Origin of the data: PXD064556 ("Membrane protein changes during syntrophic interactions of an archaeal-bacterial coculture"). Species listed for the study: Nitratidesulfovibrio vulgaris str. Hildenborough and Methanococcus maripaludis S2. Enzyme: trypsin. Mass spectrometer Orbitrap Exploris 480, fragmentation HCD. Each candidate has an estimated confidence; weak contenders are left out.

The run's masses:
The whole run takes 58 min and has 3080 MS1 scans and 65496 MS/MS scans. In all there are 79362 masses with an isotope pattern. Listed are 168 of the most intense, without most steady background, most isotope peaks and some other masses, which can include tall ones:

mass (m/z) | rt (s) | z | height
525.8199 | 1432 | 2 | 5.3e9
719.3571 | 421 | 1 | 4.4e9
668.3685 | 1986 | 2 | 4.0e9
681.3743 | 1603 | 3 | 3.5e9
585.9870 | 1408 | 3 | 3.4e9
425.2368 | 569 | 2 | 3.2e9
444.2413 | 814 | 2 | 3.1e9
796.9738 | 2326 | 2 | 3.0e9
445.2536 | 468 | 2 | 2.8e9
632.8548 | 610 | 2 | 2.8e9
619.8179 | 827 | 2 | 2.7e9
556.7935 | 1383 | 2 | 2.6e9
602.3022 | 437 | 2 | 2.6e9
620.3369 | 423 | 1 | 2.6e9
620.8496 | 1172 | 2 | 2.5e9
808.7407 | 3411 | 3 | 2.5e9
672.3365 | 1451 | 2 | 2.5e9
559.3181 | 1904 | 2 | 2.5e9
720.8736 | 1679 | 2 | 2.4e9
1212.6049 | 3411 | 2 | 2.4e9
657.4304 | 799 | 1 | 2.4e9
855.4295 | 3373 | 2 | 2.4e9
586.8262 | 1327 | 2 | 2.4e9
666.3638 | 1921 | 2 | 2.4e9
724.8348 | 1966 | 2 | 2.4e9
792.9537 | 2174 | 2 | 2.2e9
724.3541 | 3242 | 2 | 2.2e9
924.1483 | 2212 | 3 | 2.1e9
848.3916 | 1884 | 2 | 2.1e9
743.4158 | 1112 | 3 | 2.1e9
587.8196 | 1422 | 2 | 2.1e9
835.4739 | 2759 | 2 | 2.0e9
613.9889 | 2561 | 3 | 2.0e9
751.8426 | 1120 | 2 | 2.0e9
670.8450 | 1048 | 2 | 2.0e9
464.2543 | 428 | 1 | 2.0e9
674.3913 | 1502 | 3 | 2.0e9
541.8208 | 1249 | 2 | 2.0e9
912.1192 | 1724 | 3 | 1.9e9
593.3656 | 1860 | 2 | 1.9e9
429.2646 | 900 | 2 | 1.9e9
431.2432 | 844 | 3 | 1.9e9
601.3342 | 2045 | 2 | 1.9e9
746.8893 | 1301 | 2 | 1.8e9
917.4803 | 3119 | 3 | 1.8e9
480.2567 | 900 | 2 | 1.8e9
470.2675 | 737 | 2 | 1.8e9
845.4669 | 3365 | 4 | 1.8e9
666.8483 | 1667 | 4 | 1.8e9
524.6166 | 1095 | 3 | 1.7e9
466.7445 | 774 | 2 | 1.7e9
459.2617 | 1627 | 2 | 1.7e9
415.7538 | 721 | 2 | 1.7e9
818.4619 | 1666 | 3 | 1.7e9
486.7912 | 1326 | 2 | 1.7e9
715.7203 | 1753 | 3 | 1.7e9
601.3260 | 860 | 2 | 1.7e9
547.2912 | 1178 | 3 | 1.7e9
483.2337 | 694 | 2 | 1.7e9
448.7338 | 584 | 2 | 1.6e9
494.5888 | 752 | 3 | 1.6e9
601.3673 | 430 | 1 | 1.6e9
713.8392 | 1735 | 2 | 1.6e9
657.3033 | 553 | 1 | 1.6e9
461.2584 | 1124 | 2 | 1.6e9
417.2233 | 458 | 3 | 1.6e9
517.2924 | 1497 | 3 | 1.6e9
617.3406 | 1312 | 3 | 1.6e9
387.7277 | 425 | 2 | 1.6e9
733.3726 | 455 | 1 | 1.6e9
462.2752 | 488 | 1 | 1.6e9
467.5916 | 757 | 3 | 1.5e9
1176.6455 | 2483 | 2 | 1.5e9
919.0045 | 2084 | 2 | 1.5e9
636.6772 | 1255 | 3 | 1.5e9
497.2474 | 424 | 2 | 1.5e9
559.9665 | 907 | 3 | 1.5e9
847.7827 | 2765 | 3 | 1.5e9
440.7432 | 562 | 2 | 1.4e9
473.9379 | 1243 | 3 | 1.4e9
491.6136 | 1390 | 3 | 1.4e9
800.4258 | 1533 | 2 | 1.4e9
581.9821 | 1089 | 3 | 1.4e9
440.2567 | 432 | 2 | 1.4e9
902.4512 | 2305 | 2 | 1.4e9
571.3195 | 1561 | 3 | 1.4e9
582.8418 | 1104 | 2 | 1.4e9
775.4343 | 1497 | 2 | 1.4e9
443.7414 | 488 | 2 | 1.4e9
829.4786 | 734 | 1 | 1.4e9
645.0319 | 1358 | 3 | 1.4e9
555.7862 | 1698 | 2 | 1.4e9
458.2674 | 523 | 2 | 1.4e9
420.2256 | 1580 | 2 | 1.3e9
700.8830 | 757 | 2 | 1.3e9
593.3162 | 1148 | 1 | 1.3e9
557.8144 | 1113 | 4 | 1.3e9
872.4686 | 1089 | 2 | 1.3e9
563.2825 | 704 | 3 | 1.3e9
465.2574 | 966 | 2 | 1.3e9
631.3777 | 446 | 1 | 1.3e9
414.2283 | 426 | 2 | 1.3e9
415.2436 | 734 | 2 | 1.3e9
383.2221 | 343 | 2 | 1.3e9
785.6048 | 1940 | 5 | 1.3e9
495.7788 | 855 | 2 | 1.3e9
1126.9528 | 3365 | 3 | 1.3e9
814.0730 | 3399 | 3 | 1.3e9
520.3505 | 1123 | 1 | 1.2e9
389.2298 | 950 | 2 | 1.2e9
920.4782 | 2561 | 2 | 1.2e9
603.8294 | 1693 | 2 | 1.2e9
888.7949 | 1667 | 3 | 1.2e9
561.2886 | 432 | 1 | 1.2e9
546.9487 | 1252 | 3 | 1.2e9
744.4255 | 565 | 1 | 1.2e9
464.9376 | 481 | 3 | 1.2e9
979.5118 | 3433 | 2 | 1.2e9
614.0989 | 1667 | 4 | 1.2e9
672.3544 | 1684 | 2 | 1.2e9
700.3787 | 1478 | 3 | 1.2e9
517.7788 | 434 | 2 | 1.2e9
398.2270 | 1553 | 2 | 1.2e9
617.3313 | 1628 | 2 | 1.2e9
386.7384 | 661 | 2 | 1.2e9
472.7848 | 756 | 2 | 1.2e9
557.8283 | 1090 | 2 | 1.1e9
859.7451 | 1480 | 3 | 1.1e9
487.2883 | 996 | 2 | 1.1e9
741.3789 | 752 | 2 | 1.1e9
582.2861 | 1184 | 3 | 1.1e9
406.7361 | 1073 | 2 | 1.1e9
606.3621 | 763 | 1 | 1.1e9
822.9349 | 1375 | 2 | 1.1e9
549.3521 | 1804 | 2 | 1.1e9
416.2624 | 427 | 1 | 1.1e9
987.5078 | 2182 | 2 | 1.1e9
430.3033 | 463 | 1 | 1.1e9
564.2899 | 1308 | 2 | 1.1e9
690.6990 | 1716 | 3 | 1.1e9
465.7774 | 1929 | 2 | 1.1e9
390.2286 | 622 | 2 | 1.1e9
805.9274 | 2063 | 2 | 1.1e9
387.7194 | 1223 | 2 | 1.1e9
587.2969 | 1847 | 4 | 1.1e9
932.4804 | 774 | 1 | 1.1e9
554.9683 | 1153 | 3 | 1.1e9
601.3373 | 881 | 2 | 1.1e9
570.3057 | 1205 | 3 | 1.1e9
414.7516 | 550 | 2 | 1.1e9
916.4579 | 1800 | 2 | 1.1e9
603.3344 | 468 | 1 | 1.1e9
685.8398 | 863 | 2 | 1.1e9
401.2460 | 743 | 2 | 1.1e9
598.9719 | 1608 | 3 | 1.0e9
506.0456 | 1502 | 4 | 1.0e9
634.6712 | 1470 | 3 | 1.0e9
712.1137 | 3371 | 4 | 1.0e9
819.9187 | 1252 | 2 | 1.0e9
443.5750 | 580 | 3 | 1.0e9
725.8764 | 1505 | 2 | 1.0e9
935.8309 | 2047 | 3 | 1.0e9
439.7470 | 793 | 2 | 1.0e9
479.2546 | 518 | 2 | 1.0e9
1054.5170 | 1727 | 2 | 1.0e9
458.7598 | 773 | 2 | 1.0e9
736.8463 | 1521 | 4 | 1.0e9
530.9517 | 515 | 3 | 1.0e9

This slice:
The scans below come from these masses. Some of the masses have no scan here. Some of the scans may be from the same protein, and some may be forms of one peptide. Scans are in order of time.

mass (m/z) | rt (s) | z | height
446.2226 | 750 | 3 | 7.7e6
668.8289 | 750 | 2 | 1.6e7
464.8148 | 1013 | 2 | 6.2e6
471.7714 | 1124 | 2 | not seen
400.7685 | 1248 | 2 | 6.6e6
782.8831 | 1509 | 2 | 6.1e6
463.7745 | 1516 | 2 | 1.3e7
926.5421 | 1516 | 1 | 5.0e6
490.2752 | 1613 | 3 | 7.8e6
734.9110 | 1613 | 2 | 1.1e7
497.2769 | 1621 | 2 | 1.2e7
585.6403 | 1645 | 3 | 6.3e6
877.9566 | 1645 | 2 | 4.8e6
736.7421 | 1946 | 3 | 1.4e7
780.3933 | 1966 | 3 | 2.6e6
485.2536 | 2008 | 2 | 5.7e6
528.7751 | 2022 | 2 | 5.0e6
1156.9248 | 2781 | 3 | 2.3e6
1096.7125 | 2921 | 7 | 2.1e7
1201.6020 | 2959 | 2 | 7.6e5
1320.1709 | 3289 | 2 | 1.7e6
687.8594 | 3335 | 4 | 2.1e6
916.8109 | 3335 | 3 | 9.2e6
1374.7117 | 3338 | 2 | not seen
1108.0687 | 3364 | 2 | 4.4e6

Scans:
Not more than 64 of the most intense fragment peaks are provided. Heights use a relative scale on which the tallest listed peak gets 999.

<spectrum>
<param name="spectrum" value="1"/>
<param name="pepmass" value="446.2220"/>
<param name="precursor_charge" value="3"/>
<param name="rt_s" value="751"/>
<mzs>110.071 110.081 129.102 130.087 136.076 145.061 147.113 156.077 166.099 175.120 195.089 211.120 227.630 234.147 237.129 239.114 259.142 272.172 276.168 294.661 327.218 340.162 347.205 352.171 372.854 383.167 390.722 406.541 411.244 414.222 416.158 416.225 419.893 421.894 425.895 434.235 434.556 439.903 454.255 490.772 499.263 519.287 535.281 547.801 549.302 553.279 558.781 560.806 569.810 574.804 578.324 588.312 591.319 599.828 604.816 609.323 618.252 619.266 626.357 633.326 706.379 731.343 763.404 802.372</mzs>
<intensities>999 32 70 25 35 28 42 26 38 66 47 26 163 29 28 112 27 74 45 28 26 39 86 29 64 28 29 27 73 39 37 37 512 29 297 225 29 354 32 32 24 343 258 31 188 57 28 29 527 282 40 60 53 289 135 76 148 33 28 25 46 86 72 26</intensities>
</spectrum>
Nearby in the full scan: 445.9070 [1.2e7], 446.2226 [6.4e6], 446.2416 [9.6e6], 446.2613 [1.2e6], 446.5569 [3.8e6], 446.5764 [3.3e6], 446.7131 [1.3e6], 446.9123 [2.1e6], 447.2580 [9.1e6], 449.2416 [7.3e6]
Match: TTHYDIATSATR
P(correct): 0.99
From: Replication factor C large subunit (rfcL, Q6M0E9)
Labelled peaks: Imm-H = 110.071, y5 = 535.281, y4 = 434.235, b5 = 618.252, y3 = 347.205, b6 = 731.343, y1 = 175.120, y6-H2O = 588.312, y2 = 276.168, b3 = 340.162, y4-H2O = 416.225, int. HYD = 416.158, Imm-Y = 136.076, y6-H2O²⁺ = 294.661, y10-H2O²⁺ = 558.781, y2-NH3 = 259.142, b7 = 802.372

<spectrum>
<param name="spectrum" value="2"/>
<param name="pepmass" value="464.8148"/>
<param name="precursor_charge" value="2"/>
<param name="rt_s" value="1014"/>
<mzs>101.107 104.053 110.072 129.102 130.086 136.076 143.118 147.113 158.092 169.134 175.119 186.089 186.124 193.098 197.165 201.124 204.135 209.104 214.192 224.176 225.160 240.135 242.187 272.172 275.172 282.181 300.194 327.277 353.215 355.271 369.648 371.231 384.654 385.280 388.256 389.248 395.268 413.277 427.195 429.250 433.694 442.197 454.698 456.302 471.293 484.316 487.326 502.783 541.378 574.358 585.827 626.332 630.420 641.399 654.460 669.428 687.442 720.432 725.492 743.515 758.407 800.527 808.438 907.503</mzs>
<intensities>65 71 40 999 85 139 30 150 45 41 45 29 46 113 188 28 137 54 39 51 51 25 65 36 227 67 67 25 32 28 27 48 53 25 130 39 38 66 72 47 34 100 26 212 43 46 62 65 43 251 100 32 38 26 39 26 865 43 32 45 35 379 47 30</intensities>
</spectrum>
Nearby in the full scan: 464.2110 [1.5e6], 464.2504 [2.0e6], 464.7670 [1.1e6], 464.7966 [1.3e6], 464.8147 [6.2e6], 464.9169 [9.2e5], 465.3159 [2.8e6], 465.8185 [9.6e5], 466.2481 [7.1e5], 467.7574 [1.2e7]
Match: KILSVIAGK
P(correct): 0.99
From: Replication factor C large subunit (rfcL, Q6M0E9)
Labelled peaks: y1-H2O = 129.102, y7 = 687.442, y8 = 800.527, y6 = 574.358, y3 = 275.172, prec-NH3²⁺ = 456.302, y1 = 147.113, y2 = 204.135, y4 = 388.256, y1-NH3 = 130.086, int. LSV-H2O = 282.181, int. LSV = 300.194, int. ILSV = 413.277, b2 = 242.187, a1 = 101.107, y5 = 487.326, b2-H2O = 224.176, b2-NH3 = 225.160, y4-NH3 = 371.231, y2-H2O = 186.124, b5 = 541.378, a2 = 214.192, b6 = 654.460, b7 = 725.492, int. LS = 201.124, b3 = 355.271, y7-H2O = 669.428, a3 = 327.277

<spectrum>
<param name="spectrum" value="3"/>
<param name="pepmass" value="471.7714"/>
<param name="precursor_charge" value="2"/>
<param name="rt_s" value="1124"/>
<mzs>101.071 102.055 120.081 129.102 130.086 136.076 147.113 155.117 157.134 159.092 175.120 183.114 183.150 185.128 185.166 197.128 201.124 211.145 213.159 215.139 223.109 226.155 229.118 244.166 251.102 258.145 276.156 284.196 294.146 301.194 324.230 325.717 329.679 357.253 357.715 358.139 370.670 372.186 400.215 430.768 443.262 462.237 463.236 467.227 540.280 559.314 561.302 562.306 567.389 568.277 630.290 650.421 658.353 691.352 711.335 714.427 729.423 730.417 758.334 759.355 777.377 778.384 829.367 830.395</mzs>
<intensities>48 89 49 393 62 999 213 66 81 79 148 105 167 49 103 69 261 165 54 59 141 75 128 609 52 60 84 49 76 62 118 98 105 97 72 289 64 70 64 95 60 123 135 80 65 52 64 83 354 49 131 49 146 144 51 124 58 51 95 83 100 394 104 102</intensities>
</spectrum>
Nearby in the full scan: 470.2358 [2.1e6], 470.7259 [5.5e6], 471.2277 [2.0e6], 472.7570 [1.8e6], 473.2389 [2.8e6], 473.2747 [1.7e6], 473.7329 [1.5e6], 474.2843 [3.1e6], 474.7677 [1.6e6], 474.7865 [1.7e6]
Match: EVM(+15.99)PIIPK
P(correct): 0.99
From: Replication factor C large subunit (rfcL, Q6M0E9)
Labelled peaks: y2 = 244.166, y1-H2O = 129.102, y5 = 567.389, b3-H2O = 358.139, a2 = 201.124, y1 = 147.113, b2 = 229.118, y6 = 714.427, int. PII = 324.230, y6-CH4SO²⁺ = 325.717, y3 = 357.253, a1 = 102.055, y2-H2O = 226.155, y6²⁺ = 357.715, y1-NH3 = 130.086, y6-CH4SO = 650.421, y5²⁺ = 284.196, b5-H2O = 568.277

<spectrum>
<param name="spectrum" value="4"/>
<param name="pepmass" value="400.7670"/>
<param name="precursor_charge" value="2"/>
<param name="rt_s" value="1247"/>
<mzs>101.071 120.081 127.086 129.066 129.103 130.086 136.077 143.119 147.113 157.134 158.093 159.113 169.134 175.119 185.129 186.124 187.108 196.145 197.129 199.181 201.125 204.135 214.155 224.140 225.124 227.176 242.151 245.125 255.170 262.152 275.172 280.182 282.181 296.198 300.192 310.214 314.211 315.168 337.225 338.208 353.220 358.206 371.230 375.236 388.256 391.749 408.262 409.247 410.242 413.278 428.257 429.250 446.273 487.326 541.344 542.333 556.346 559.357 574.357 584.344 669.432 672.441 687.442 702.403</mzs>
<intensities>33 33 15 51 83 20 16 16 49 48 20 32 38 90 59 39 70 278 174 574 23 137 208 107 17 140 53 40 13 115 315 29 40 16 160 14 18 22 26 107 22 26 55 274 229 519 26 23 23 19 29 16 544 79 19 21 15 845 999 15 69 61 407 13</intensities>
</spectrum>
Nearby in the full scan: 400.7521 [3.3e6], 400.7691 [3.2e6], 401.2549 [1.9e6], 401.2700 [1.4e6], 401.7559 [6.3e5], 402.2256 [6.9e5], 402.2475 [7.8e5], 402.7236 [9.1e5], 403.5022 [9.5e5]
Compared with scan 2, this peptide measures about 128.10 Da lighter. The peaks in common include scan 2's y1, y2, y3, y4, y5, y6 and y7. Moved by the same mass: that scan's b3 to 227.176 (b2 here), b5 to 413.278 (b4 here).
Match: ILSVIAGK
P(correct): 0.99
From: Replication factor C large subunit (rfcL, Q6M0E9)
Labelled peaks: y6 = 574.357, a2 = 199.181, y7 = 687.442, y3 = 275.172, y4 = 388.256, int. LSV = 300.192, b2 = 227.176, y2 = 204.135, y1-H2O = 129.103, y5 = 487.326, y2-NH3 = 187.108, y7-H2O = 669.432, int. IA = 185.129, y4-NH3 = 371.230, int. IAG = 242.151, int. AG = 129.066, y1 = 147.113, int. IA-CO = 157.134, int. LSV-H2O = 282.181, y2-H2O = 186.124, int. AG-CO = 101.071, int. LS = 201.125, y1-NH3 = 130.086, b4 = 413.278, b3 = 314.211, b3-H2O = 296.198, y6-H2O = 556.346

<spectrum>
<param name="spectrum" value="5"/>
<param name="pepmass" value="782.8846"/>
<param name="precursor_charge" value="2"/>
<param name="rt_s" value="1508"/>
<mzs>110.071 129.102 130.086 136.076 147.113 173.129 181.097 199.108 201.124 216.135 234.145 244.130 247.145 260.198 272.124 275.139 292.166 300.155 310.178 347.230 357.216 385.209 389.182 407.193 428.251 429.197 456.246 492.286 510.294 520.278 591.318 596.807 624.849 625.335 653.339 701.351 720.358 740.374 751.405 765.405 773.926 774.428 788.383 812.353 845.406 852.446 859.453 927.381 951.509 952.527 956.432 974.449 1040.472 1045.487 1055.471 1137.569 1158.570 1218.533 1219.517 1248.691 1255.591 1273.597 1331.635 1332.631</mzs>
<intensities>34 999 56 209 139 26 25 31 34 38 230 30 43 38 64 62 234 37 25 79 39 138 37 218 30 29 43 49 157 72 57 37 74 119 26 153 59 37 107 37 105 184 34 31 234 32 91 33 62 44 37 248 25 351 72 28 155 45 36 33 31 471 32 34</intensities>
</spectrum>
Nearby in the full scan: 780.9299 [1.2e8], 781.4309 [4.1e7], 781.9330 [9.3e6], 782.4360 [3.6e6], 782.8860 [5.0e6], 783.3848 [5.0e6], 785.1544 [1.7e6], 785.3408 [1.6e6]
Match: YKDLAEGYDYLSK
P(correct): 0.99
From: Replication factor C large subunit (rfcL, Q6M0E9)
Labelled peaks: y1-H2O = 129.102, y11 = 1273.597, y9 = 1045.487, y8 = 974.449, y7 = 845.406, b2 = 292.166, y2 = 234.145, b3 = 407.193, Imm-Y = 136.076, y4 = 510.294, y10 = 1158.570, y12²⁺ = 701.351, y1 = 147.113, y3 = 347.230, b9 = 1055.471, b4 = 520.278, b2-NH3 = 275.139, b6 = 720.358, b5 = 591.318, y1-NH3 = 130.086, y4-H2O = 492.286, b10 = 1218.533, int. KDL = 357.216, y2-H2O = 216.135, y8-H2O = 956.432, b3-H2O = 389.182, int. DLA = 300.155, y6 = 788.383, int. LS = 201.124, y11-H2O = 1255.591, int. KDLA = 428.251, int. KD = 244.130, int. DLAE = 429.197, int. LS-CO = 173.129

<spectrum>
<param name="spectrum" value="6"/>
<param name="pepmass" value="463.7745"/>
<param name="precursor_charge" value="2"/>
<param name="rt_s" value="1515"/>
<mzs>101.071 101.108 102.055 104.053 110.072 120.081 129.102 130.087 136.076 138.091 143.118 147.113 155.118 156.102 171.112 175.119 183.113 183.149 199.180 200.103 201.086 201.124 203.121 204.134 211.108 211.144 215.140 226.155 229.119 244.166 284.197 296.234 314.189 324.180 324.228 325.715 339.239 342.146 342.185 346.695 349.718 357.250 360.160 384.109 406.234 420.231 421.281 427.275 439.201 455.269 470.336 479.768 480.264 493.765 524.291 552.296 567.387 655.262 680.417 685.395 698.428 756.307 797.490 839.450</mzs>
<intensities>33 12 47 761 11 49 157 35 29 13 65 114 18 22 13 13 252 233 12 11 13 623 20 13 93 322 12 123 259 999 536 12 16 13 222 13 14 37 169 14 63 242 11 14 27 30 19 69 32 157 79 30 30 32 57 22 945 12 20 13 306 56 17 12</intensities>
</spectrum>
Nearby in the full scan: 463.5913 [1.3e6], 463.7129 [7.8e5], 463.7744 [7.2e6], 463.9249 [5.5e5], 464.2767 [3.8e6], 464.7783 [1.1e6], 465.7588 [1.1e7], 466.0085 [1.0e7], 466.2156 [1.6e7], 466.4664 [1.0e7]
Relative to scan 3, this peptide measures about 15.99 Da lighter. Shared peaks include that scan's b2, y1, y2, y3, y5 and y5²⁺. Shifted by that mass, divided by the ion's charge: that scan's y6 to 698.428, y6²⁺ to 349.718.
Match: EVMPIIPK
P(correct): 0.99
From: Replication factor C large subunit (rfcL, Q6M0E9)
Labelled peaks: y2 = 244.166, y5 = 567.387, Imm-M = 104.053, a2 = 201.124, y5²⁺ = 284.197, int. PI = 211.144, y6 = 698.428, b2 = 229.119, y3 = 357.250, int. PI-CO = 183.149, int. PII = 324.228, int. MPI = 342.185, y1-H2O = 129.102, int. MPII = 455.269, y2-H2O = 226.155, y1 = 147.113, b2-H2O = 211.108, y4 = 470.336, y6²⁺ = 349.718, a1 = 102.055, b3-H2O = 342.146, y1-NH3 = 130.087, b4-H2O = 439.201, int. PIIP = 421.281, y7 = 797.490, y3-H2O = 339.239, Imm-K = 101.108, b3 = 360.160

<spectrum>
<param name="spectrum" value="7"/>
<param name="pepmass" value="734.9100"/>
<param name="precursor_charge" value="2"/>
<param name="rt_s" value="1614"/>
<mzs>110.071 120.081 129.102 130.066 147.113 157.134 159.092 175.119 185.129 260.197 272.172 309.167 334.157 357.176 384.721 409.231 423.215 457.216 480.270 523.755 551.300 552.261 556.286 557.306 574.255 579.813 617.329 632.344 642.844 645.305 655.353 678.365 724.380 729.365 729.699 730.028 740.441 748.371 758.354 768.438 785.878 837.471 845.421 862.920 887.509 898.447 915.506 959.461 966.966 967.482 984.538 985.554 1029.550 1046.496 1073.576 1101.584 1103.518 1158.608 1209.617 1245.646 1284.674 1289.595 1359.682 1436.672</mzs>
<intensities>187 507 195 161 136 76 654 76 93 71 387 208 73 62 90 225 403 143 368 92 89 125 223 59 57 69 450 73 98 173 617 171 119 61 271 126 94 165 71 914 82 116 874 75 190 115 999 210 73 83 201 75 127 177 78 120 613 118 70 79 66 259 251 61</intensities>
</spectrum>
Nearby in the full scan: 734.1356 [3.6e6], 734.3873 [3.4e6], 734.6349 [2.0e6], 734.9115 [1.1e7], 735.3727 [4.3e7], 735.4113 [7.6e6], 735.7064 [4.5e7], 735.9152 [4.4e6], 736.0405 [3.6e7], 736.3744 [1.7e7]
Match: IAGDKFLTYEAIK
P(correct): 0.90
From: Conserved hypothetical archaeal protein (MMP0564, Q6LZR0)
Labelled peaks: Imm-F = 120.081, y8 = 984.538, y1-H2O = 129.102, y12²⁺ = 678.365, y1 = 147.113, y6 = 724.380, y7 = 837.471, y11²⁺ = 642.844, b2 = 185.129, a2 = 157.134, b6 = 632.344, y2 = 260.197, b11 = 1209.617, y11 = 1284.674, b4 = 357.176
Probably co-isolated: NRADVVLFWGSNPMHAHPR, charge 3, m/z 735.37; its peaks: y1 = 175.119, y2 = 272.172, y3 = 409.231, b4 = 457.216, y4 = 480.270, b5 = 556.286, y5 = 617.329, b6 = 655.353, y6 = 748.371, b7 = 768.438, y7 = 845.421, b8 = 915.506, y8 = 959.461, y9 = 1046.496, b9 = 1101.584, y10 = 1103.518, b10 = 1158.608, y11 = 1289.595, b12 = 1359.682, y12 = 1436.672

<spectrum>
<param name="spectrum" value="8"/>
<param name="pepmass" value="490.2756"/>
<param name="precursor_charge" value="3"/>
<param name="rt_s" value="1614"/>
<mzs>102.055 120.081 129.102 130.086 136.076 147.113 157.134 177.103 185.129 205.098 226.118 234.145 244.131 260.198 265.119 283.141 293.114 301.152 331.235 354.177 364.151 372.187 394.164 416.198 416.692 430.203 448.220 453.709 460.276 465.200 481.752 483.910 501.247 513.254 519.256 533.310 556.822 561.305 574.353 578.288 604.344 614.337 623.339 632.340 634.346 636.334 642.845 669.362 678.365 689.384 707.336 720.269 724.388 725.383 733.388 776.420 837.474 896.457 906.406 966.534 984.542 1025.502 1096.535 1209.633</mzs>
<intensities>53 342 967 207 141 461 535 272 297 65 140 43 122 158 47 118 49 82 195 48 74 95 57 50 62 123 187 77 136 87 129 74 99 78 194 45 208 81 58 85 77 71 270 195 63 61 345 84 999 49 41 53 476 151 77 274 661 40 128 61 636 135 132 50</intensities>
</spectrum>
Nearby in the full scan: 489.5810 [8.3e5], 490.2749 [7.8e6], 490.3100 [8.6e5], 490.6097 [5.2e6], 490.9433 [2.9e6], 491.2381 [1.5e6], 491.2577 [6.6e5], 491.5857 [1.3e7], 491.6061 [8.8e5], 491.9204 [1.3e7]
Same neutral mass as scan 7, at another charge and at about the same time. Shared peaks include scan 7's b6, y1, y2, y6, y7, y8, y11²⁺ and y12²⁺.
Match: IAGDKFLTYEAIK
P(correct): 0.99
From: Conserved hypothetical archaeal protein (MMP0564, Q6LZR0)
Labelled peaks: y12²⁺ = 678.365, y1-H2O = 129.102, y7 = 837.474, y8 = 984.542, a2 = 157.134, y6 = 724.388, y1 = 147.113, y11²⁺ = 642.845, Imm-F = 120.081, b2 = 185.129, y5 = 623.339, y9²⁺ = 556.822, y1-NH3 = 130.086, y3 = 331.235, b6 = 632.340, int. GDKF = 448.220, y2 = 260.198, Imm-Y = 136.076, y4 = 460.276, int. DK = 244.131, int. AGDK = 372.187, int. TYEA = 465.200, y12-H2O²⁺ = 669.362, int. GDK = 301.152, a6 = 604.344, int. YEA = 364.151, y10²⁺ = 614.337, y8-H2O = 966.534, int. TYE = 394.164, Imm-E = 102.055, int. YE = 293.114, int. TY = 265.119

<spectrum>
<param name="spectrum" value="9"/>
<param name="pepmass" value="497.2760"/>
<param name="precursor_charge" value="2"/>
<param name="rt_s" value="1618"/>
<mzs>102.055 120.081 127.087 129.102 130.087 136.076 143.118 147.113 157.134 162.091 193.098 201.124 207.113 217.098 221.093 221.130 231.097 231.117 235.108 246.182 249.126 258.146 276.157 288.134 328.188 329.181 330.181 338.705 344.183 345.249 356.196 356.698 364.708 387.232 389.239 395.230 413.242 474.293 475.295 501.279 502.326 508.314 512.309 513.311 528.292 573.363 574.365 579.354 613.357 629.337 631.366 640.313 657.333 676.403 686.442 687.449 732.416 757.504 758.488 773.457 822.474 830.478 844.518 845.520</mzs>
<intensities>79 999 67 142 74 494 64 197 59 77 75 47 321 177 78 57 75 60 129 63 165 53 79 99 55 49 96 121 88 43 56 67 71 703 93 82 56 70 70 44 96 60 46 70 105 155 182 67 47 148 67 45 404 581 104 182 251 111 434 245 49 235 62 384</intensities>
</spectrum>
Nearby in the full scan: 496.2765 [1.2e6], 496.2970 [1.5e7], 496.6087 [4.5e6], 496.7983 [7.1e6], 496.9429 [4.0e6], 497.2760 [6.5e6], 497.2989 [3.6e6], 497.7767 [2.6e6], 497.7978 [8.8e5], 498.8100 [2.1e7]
Match: YGPPAIFTK
P(correct): 0.99
From: Replication factor C large subunit (rfcL, Q6M0E9)
Labelled peaks: Imm-F = 120.081, y7²⁺ = 387.232, y6 = 676.403, Imm-Y = 136.076, y7 = 773.457, y8 = 830.478, y1 = 147.113, y1-H2O = 129.102, y6²⁺ = 338.705, y3 = 395.230, b2 = 221.093, a2 = 193.098, y1-NH3 = 130.087, y5 = 579.354, y4 = 508.314
Probably co-isolated: FSAIVEVVK, charge 2, m/z 496.30; its peaks: b2 = 235.108, y2 = 246.182, y3 = 345.249, y4 = 474.293, y5 = 573.363, y6 = 686.442, y8 = 844.518

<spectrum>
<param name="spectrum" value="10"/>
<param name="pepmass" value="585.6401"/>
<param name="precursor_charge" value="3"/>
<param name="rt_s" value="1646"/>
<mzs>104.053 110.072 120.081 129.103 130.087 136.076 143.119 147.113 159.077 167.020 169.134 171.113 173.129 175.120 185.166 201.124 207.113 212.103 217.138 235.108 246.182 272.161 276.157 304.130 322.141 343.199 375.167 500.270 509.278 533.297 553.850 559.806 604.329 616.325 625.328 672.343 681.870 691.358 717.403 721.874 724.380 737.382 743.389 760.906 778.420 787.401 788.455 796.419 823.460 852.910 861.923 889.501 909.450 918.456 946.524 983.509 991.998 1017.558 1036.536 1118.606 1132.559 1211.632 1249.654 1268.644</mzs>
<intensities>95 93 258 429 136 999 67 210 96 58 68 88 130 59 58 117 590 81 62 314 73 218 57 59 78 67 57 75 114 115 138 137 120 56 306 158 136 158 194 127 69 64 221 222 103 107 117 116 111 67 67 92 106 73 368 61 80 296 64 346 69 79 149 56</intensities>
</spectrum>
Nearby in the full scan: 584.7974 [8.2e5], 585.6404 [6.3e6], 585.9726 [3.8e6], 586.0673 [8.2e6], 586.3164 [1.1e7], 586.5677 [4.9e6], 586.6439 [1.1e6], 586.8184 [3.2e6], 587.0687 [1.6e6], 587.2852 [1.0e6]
Match: YASALMTAGTALAKEEK
P(correct): 0.99
From: Replication factor C large subunit (rfcL, Q6M0E9)
Labelled peaks: Imm-Y = 136.076, a2 = 207.113, y1-H2O = 129.103, y9 = 946.524, y11 = 1118.606, b2 = 235.108, y12²⁺ = 625.328, y10 = 1017.558, y15²⁺ = 760.906, int. SAL = 272.161, y1 = 147.113, y12 = 1249.654, y11²⁺ = 559.806, y13²⁺ = 681.870, y1-NH3 = 130.087, y5 = 604.329, y7 = 788.455, y16²⁺ = 796.419, y4 = 533.297, y10²⁺ = 509.278, int. AS = 159.077, Imm-M = 104.053, y8 = 889.501, b3 = 322.141, int. ASAL = 343.199, b3-H2O = 304.130, y2 = 276.157, b4-H2O = 375.167, y12-H2O²⁺ = 616.325

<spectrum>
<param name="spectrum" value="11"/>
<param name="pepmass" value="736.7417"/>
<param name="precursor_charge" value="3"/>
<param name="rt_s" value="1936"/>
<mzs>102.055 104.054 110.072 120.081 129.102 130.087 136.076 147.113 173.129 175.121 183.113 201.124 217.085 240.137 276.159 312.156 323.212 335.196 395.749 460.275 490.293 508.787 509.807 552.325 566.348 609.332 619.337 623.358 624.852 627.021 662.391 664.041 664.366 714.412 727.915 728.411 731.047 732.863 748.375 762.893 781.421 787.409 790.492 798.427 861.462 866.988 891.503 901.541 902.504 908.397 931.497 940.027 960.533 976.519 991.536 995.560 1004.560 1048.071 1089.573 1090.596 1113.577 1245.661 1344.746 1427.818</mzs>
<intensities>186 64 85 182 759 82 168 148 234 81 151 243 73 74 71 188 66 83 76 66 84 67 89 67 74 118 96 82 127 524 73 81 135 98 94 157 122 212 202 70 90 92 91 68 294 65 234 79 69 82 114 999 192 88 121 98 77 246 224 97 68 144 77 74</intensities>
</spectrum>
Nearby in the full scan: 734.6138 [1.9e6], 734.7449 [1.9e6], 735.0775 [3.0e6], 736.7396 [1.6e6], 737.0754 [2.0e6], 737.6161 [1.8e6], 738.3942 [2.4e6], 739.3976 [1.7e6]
Match: ISEPPKEPLKEVIEETLEK
P(correct): 0.99
From: Replication factor C large subunit (rfcL, Q6M0E9)
Labelled peaks: y16²⁺ = 940.027, y1-H2O = 129.102, y16³⁺ = 627.021, y7 = 861.462, y18²⁺ = 1048.071, b2 = 201.124, y15²⁺ = 891.503, a2 = 173.129, y9 = 1089.573, y6 = 748.375, y8 = 960.533, b3-H2O = 312.156, Imm-E = 102.055, b2-H2O = 183.113, y1 = 147.113, b11²⁺ = 624.852, b9 = 991.536, y10²⁺ = 609.332, y16-NH3²⁺ = 931.497, y12²⁺ = 714.412, y17-H2O²⁺ = 995.560, y5 = 619.337, b7 = 781.421, y4 = 490.293, y1-NH3 = 130.087, y17²⁺ = 1004.560, y12 = 1427.818, int. PPKEPL = 662.391, int. SE = 217.085, y2 = 276.159, int. PPK = 323.212

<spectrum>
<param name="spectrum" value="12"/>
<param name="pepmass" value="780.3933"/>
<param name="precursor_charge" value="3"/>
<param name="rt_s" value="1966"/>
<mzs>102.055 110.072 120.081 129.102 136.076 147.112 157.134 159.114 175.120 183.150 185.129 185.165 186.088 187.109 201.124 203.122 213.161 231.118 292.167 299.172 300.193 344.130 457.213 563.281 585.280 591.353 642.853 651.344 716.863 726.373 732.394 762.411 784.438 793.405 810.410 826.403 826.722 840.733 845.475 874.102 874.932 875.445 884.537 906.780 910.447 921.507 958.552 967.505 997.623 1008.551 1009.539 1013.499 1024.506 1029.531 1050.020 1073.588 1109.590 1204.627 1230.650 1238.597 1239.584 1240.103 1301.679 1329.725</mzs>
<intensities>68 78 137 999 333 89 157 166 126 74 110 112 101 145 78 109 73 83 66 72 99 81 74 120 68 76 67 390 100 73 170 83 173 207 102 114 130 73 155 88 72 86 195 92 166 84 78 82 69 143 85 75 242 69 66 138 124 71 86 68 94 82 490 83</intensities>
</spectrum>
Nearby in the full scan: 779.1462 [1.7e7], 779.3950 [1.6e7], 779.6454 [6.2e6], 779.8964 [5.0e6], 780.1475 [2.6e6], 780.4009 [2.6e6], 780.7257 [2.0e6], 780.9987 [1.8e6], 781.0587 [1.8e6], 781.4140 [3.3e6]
Match: YKDLAEGYDYLSKSDVFLGR
P(correct): 0.99
From: Replication factor C large subunit (rfcL, Q6M0E9)
Labelled peaks: Imm-Y = 136.076, y18²⁺ = 1024.506, y16²⁺ = 910.447, y9 = 1008.551, Imm-F = 120.081, y1 = 175.120, y14²⁺ = 810.410, y15²⁺ = 874.932, Imm-E = 102.055, y11²⁺ = 642.853, b2 = 292.167
Probably co-isolated: KMPMDIISLEVER, charge 2, m/z 780.91; its peaks: y6 = 732.394, y7 = 845.475, y9 = 1073.588, y10 = 1204.627, y11 = 1301.679

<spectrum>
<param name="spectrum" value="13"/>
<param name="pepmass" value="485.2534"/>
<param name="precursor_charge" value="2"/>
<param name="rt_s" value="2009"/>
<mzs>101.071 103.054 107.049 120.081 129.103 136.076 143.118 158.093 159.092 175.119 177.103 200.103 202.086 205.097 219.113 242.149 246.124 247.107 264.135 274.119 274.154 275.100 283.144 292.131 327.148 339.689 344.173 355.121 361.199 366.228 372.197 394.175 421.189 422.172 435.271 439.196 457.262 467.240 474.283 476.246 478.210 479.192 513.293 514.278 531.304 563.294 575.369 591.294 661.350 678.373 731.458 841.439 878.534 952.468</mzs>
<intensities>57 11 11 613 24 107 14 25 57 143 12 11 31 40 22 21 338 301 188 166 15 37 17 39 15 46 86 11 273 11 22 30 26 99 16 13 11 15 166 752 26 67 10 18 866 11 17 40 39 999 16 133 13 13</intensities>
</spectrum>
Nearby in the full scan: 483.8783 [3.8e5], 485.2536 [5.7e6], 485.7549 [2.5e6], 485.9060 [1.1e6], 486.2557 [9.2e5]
Match: QYFGLWR
P(correct): 0.99
From: Replication factor C large subunit (rfcL, Q6M0E9)
Labelled peaks: y5 = 678.373, y4 = 531.304, prec-H2O²⁺ = 476.246, Imm-F = 120.081, y2 = 361.199, a2 = 264.135, y3 = 474.283, b2-H2O = 274.119, y1 = 175.119, y6 = 841.439, Imm-Y = 136.076, b3-NH3 = 422.172, y2-NH3 = 344.173, b4-NH3 = 479.192, Imm-W = 159.092, a1 = 101.071, y5²⁺ = 339.689, int. FG = 205.097, b5-H2O = 591.294, y5-NH3 = 661.350, b2 = 292.131, b2-NH3 = 275.100, b4-H2O = 478.210, b3-H2O = 421.189, y1-NH3 = 158.093, y4-NH3 = 514.278, b3 = 439.196, int. FG-CO = 177.103, y4-H2O = 513.293

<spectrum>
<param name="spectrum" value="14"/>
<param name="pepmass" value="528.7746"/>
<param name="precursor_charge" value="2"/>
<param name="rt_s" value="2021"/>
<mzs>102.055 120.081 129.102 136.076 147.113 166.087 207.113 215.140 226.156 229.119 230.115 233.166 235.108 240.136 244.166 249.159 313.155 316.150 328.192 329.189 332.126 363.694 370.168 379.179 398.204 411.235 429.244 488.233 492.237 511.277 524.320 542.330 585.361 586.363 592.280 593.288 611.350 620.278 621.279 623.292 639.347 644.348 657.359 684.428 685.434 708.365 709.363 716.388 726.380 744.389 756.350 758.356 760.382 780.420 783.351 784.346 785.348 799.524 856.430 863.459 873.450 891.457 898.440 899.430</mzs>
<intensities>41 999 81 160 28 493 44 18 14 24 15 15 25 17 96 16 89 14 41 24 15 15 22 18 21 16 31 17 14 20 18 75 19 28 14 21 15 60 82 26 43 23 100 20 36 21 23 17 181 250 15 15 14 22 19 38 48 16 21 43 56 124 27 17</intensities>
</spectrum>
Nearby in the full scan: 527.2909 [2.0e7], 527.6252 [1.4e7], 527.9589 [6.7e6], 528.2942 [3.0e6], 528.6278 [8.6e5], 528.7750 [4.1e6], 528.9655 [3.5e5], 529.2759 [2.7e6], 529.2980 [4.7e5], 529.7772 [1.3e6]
Match: KQATLDSFF
P(correct): 0.99
From: Replication factor C large subunit (rfcL, Q6M0E9)
Labelled peaks: Imm-F = 120.081, y1 = 166.087, b7 = 744.389, b7-H2O = 726.380, b8 = 891.457, b6 = 657.359, y2 = 313.155, b5 = 542.330, b8-H2O = 873.450, int. SF-CO = 207.113, b6-H2O = 639.347, a8 = 863.459, b4 = 429.244, int. SF = 235.108, int. LD = 229.119, int. TL = 215.140, b5-H2O = 524.320, b2-NH3 = 240.136, b4-H2O = 411.235, b7-H2O²⁺ = 363.694, int. LDS = 316.150

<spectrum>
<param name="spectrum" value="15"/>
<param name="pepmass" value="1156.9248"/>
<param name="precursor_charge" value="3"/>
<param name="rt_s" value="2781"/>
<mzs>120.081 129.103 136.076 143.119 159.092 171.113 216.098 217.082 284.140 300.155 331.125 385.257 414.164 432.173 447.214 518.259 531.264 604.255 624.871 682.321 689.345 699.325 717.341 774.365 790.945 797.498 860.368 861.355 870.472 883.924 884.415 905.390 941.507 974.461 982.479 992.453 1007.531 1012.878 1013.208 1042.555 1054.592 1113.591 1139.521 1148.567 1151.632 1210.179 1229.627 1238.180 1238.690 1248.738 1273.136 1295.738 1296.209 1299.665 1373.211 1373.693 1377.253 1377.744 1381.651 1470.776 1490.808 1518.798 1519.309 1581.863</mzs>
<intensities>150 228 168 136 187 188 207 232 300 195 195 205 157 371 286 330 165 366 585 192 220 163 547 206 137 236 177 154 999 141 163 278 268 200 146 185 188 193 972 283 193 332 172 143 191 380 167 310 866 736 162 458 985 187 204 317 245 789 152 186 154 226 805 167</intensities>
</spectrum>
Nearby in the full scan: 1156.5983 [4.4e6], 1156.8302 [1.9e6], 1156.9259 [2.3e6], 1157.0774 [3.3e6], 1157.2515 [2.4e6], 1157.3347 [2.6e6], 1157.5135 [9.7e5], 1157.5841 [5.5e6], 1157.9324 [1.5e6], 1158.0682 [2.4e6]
Match: no reliable match

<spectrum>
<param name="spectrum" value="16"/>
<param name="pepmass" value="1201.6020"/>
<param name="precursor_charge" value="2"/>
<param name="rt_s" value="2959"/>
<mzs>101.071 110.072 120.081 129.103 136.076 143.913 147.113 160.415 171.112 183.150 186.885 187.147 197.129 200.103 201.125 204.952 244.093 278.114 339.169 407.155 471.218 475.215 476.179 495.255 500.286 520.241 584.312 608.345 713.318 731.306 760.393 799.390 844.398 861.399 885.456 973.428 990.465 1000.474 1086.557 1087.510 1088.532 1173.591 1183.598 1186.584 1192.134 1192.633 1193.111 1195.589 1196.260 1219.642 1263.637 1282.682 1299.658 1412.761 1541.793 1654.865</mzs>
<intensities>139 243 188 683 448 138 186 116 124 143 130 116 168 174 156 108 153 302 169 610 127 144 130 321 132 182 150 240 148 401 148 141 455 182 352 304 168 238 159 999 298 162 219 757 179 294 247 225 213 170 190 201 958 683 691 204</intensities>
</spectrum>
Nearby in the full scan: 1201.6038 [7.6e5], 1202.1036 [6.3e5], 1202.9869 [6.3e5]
Match: YNEINNLEIIVSDNYINSFK
P(correct): 0.50
Not ruled out: YNEINNLEIIVSDNYLNSFK, probability 0.50
These differ only by I and L, which have the same mass.
From: Conserved hypothetical archaeal protein (MMP0564, Q6LZR0)
Labelled peaks, taking the likeliest candidate: y9 = 1087.510, y11 = 1299.658, y10 = 1186.584, y13 = 1541.793, y1-H2O = 129.103, y12 = 1412.761, b3 = 407.155, b7-NH3 = 844.398, Imm-Y = 136.076, b6-NH3 = 731.306, y7 = 885.456, y4 = 495.255, b8-NH3 = 973.428, b2 = 278.114, y5 = 608.345, y8 = 1000.474, y14 = 1654.865, Imm-F = 120.081, y1 = 147.113, b7 = 861.399, b4 = 520.241, b8 = 990.465, int. NE = 244.093, int. NEIN = 471.218

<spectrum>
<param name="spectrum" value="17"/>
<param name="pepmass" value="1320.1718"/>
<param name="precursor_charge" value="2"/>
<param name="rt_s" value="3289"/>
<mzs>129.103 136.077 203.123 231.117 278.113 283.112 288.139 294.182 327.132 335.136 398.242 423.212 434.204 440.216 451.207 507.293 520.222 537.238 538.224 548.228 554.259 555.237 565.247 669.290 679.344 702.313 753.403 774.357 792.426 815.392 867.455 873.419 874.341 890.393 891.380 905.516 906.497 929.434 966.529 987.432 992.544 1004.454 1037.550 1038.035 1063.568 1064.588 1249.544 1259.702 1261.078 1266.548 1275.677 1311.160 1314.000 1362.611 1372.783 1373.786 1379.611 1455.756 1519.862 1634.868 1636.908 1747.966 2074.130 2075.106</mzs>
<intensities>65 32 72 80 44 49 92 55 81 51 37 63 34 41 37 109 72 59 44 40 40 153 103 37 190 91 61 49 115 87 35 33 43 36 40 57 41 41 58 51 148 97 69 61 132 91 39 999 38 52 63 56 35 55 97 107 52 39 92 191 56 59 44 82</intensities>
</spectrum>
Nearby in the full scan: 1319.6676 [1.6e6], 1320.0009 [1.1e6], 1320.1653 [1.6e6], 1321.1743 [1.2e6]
Match: none found

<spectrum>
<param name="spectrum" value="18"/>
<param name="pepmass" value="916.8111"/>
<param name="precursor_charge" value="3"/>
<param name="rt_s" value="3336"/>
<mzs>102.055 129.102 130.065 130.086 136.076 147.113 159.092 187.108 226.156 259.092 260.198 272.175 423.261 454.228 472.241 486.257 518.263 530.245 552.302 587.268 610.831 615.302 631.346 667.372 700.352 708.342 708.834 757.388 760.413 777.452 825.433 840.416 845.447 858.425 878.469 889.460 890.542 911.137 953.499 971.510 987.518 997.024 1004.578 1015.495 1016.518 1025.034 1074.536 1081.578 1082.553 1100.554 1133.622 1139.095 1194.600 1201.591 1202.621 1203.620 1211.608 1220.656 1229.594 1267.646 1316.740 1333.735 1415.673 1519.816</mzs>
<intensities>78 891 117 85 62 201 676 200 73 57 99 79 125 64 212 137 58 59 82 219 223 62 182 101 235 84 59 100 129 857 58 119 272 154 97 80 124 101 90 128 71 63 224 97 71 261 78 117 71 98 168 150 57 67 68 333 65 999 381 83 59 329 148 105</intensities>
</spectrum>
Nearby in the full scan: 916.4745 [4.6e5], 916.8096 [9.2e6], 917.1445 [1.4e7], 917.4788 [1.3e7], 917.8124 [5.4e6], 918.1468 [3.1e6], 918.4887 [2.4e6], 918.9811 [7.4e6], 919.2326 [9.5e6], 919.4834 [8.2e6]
Match: DVKEDIGTIEEWISENLPKEYLK
P(correct): 0.99
From: Replication factor C large subunit (rfcL, Q6M0E9)
Labelled peaks: y10 = 1220.656, y1-H2O = 129.102, y6 = 777.452, Imm-W = 159.092, b11 = 1229.594, y20²⁺ = 1203.620, y11 = 1333.735, y21³⁺ = 845.447, y17²⁺ = 1025.034, b6 = 700.352, y8 = 1004.578, y10²⁺ = 610.831, b5 = 587.268, b4 = 472.241, y1 = 147.113, a2 = 187.108, int. PKEYL = 631.346, y9 = 1133.622, b8 = 858.425, y19²⁺ = 1139.095, b12 = 1415.673, b9²⁺ = 486.257, y12²⁺ = 760.413, b9 = 971.510, y3 = 423.261, y7 = 890.542, b8-H2O = 840.416, y18²⁺ = 1081.578, y12 = 1519.816, y11²⁺ = 667.372, prec-NH3³⁺ = 911.137, y2 = 260.198, b10 = 1100.554, y22³⁺ = 878.469, b9-H2O = 953.499, y1-NH3 = 130.086, b12²⁺ = 708.342, y21²⁺ = 1267.646, y4 = 552.302, y14²⁺ = 889.460, Imm-E = 102.055, int. PK = 226.156, b10-H2O = 1082.553, y16-H2O²⁺ = 987.518, y17-NH3²⁺ = 1016.518, a11 = 1201.591, b4-H2O = 454.228, Imm-Y = 136.076, b11²⁺ = 615.302, int. PKEY = 518.263, int. EE = 259.092, y20-H2O²⁺ = 1194.600

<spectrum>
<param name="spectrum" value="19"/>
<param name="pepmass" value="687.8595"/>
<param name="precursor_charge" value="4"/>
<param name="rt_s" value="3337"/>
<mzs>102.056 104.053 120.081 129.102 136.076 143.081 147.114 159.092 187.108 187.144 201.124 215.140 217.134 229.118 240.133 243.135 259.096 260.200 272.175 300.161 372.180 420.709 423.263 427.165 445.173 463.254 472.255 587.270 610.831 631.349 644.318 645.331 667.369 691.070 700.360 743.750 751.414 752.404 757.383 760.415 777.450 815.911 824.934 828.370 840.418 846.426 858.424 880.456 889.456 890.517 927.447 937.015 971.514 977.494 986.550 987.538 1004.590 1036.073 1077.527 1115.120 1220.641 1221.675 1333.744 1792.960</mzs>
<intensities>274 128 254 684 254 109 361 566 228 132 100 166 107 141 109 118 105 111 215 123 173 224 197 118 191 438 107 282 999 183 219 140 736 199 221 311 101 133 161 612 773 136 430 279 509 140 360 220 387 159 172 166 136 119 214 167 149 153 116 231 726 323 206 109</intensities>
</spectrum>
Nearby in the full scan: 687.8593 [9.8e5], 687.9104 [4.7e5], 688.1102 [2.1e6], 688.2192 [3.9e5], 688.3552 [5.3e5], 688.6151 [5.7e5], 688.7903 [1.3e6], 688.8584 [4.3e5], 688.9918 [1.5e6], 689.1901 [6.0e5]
Same neutral mass as scan 18, in a different charge state and at about the same time. Recurring here: scan 18's y6, y8, y10, y10²⁺, y11, y11²⁺, y12²⁺ and y14²⁺.
Match: DVKEDIGTIEEWISENLPKEYLK
P(correct): 0.99
From: Replication factor C large subunit (rfcL, Q6M0E9)
Labelled peaks: y10²⁺ = 610.831, y6 = 777.450, y11²⁺ = 667.369, y10 = 1220.641, y1-H2O = 129.102, y12²⁺ = 760.415, Imm-W = 159.092, b8-H2O = 840.418, y13²⁺ = 824.934, y14²⁺ = 889.456, y1 = 147.114, b8 = 858.424, b5 = 587.270, Imm-E = 102.056, Imm-Y = 136.076, a2 = 187.108, b8-H2O²⁺ = 420.709, b6 = 700.360, y14-H2O²⁺ = 880.456, y8-H2O = 986.550, y11 = 1333.744, y3 = 423.263, int. EEW = 445.173, int. PKEYL = 631.349, int. IEE = 372.180, y8-NH3 = 987.538, int. TI = 215.140, b7 = 757.383, y7 = 890.517, y8 = 1004.590, int. DI = 229.118, b9 = 971.514, int. TI-CO = 187.144, b17-H2O²⁺ = 977.494, int. EEW-H2O = 427.165, int. IE = 243.135, y2 = 260.200, int. EE = 259.096, y12-H2O²⁺ = 751.414, int. IS = 201.124

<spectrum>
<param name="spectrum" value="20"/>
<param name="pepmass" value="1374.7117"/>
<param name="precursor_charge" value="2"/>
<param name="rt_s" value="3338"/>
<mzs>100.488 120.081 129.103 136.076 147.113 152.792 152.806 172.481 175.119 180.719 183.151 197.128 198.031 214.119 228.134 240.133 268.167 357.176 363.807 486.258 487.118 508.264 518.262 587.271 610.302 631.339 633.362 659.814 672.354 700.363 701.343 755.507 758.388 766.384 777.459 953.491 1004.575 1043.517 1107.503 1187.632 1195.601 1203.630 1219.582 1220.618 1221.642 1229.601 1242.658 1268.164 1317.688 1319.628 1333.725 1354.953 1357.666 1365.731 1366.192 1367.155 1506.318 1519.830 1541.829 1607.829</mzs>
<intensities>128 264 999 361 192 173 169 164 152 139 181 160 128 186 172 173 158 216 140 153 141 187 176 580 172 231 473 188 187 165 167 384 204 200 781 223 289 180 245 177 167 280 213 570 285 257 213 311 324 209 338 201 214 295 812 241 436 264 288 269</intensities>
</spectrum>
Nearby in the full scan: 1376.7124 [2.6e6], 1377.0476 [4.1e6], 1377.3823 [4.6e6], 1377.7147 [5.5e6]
The same neutral mass as scan 19, at another charge and at about the same time. Recurring here: scan 19's b5, b6, y1, y6, y8 and y11.
Match: DVKEDIGTIEEWISENLPKEYLK
P(correct): 0.90
From: Replication factor C large subunit (rfcL, Q6M0E9)
Labelled peaks: y1-H2O = 129.103, prec-NH3²⁺ = 1366.192, y6 = 777.459, b5 = 587.271, Imm-Y = 136.076, y11 = 1333.725, prec-H2O²⁺ = 1365.731, y8 = 1004.575, y20²⁺ = 1203.630, y12 = 1519.830, b11 = 1229.601, b9-H2O = 953.491, y1 = 147.113, int. PKEY = 518.262, b6 = 700.363, int. KEDI = 486.258

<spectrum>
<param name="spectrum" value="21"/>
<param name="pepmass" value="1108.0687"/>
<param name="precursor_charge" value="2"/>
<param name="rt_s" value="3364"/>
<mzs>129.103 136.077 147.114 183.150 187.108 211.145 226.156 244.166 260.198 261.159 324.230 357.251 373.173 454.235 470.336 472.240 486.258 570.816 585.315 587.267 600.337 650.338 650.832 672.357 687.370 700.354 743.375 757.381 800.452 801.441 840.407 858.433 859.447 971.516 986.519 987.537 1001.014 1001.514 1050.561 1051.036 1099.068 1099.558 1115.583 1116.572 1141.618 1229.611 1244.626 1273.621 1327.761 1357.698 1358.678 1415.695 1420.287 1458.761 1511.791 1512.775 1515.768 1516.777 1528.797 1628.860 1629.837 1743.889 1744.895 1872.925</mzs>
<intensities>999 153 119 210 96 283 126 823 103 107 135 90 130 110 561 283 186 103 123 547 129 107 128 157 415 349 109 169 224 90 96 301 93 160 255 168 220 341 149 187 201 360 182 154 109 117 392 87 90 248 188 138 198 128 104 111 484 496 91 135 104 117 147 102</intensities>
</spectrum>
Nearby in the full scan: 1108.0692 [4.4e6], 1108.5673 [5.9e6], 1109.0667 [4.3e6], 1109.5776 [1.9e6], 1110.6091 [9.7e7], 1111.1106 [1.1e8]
Against scan 20, the neutral mass is about 533.29 Da lighter. Recurring here: scan 20's b5, b6, b11 and y1. Moved by the same mass: that scan's y6 to 244.166 (y2 here), y11 to 800.452 (y7 here).
Match: DVKEDIGTIEEWISENLPK
P(correct): 0.99
From: Replication factor C large subunit (rfcL, Q6M0E9)
Labelled peaks: y1-H2O = 129.103, y2 = 244.166, b5 = 587.267, y13 M+1 = 1516.777, y13 = 1515.768, y6 = 687.370, y10 = 1244.626, prec-NH3²⁺ = 1099.558, b6 = 700.354, y17²⁺ M+1 = 1001.514, b8 = 858.433, int. LP = 211.145, b4 = 472.240, y8 = 986.519, y11 = 1357.698, y7 = 800.452, y17²⁺ = 1001.014, int. LP-CO = 183.150, prec-H2O²⁺ = 1099.068, b9²⁺ = 486.258, y9 = 1115.583, b7 = 757.381, b9 = 971.516, a6 = 672.357, y18²⁺ = 1050.561, y15 M+1 = 1744.895, b12 = 1415.695, y14 = 1628.860, int. KED = 373.173, y5 = 600.337, y12 = 1458.761, y2-H2O = 226.156, y1 = 147.114, b11 = 1229.611, y15 = 1743.889, b4-H2O = 454.235, y16 = 1872.925, b8-H2O = 840.407, a2 = 187.108, y3 = 357.251

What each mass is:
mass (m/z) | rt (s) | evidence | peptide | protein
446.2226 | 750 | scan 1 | TTHYDIATSATR | rfcL
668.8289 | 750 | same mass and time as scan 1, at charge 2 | TTHYDIATSATR | rfcL
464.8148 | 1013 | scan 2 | KILSVIAGK | rfcL
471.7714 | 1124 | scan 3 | EVM(+15.99)PIIPK | rfcL
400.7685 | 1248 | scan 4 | ILSVIAGK | rfcL
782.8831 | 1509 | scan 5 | YKDLAEGYDYLSK | rfcL
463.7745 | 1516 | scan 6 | EVMPIIPK | rfcL
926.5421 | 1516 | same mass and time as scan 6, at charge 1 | EVMPIIPK | rfcL
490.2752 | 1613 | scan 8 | IAGDKFLTYEAIK | Conserved hypothetical archaeal protein (Q6LZR0)
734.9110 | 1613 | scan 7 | IAGDKFLTYEAIK | Conserved hypothetical archaeal protein (Q6LZR0)
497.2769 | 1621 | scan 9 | YGPPAIFTK | rfcL
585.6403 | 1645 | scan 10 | YASALMTAGTALAKEEK | rfcL
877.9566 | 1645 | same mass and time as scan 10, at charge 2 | YASALMTAGTALAKEEK | rfcL
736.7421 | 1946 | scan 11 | ISEPPKEPLKEVIEETLEK | rfcL
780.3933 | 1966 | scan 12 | YKDLAEGYDYLSKSDVFLGR | rfcL
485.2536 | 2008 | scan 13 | QYFGLWR | rfcL
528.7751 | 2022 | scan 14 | KQATLDSFF | rfcL
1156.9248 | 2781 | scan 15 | unassigned | -
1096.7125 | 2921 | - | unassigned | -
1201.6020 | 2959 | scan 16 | YNEINNLEIIVSDNYINSFK (I or L uncertain) | Conserved hypothetical archaeal protein (Q6LZR0)
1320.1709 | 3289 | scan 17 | unassigned | -
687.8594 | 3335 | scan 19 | DVKEDIGTIEEWISENLPKEYLK | rfcL
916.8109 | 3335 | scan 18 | DVKEDIGTIEEWISENLPKEYLK | rfcL
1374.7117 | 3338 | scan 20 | DVKEDIGTIEEWISENLPKEYLK | rfcL
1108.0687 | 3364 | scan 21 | DVKEDIGTIEEWISENLPK | rfcL

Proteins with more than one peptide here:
- Scans 1, 2, 3, 4, 5, 6, 9, 10, 11, 12, 13, 14, 18, 19, 20 and 21: 13 peptides of Replication factor C large subunit (rfcL, Q6M0E9). These scans cover residues 238-292, 297-320, 327-335, 407-415, 432-439, 443-461 and 478-486 of its 486 residues.
- Scans 7, 8 and 16: 2 peptides of Conserved hypothetical archaeal protein (MMP0564, Q6LZR0). These scans cover residues 59-78 and 122-134 of its 302 residues.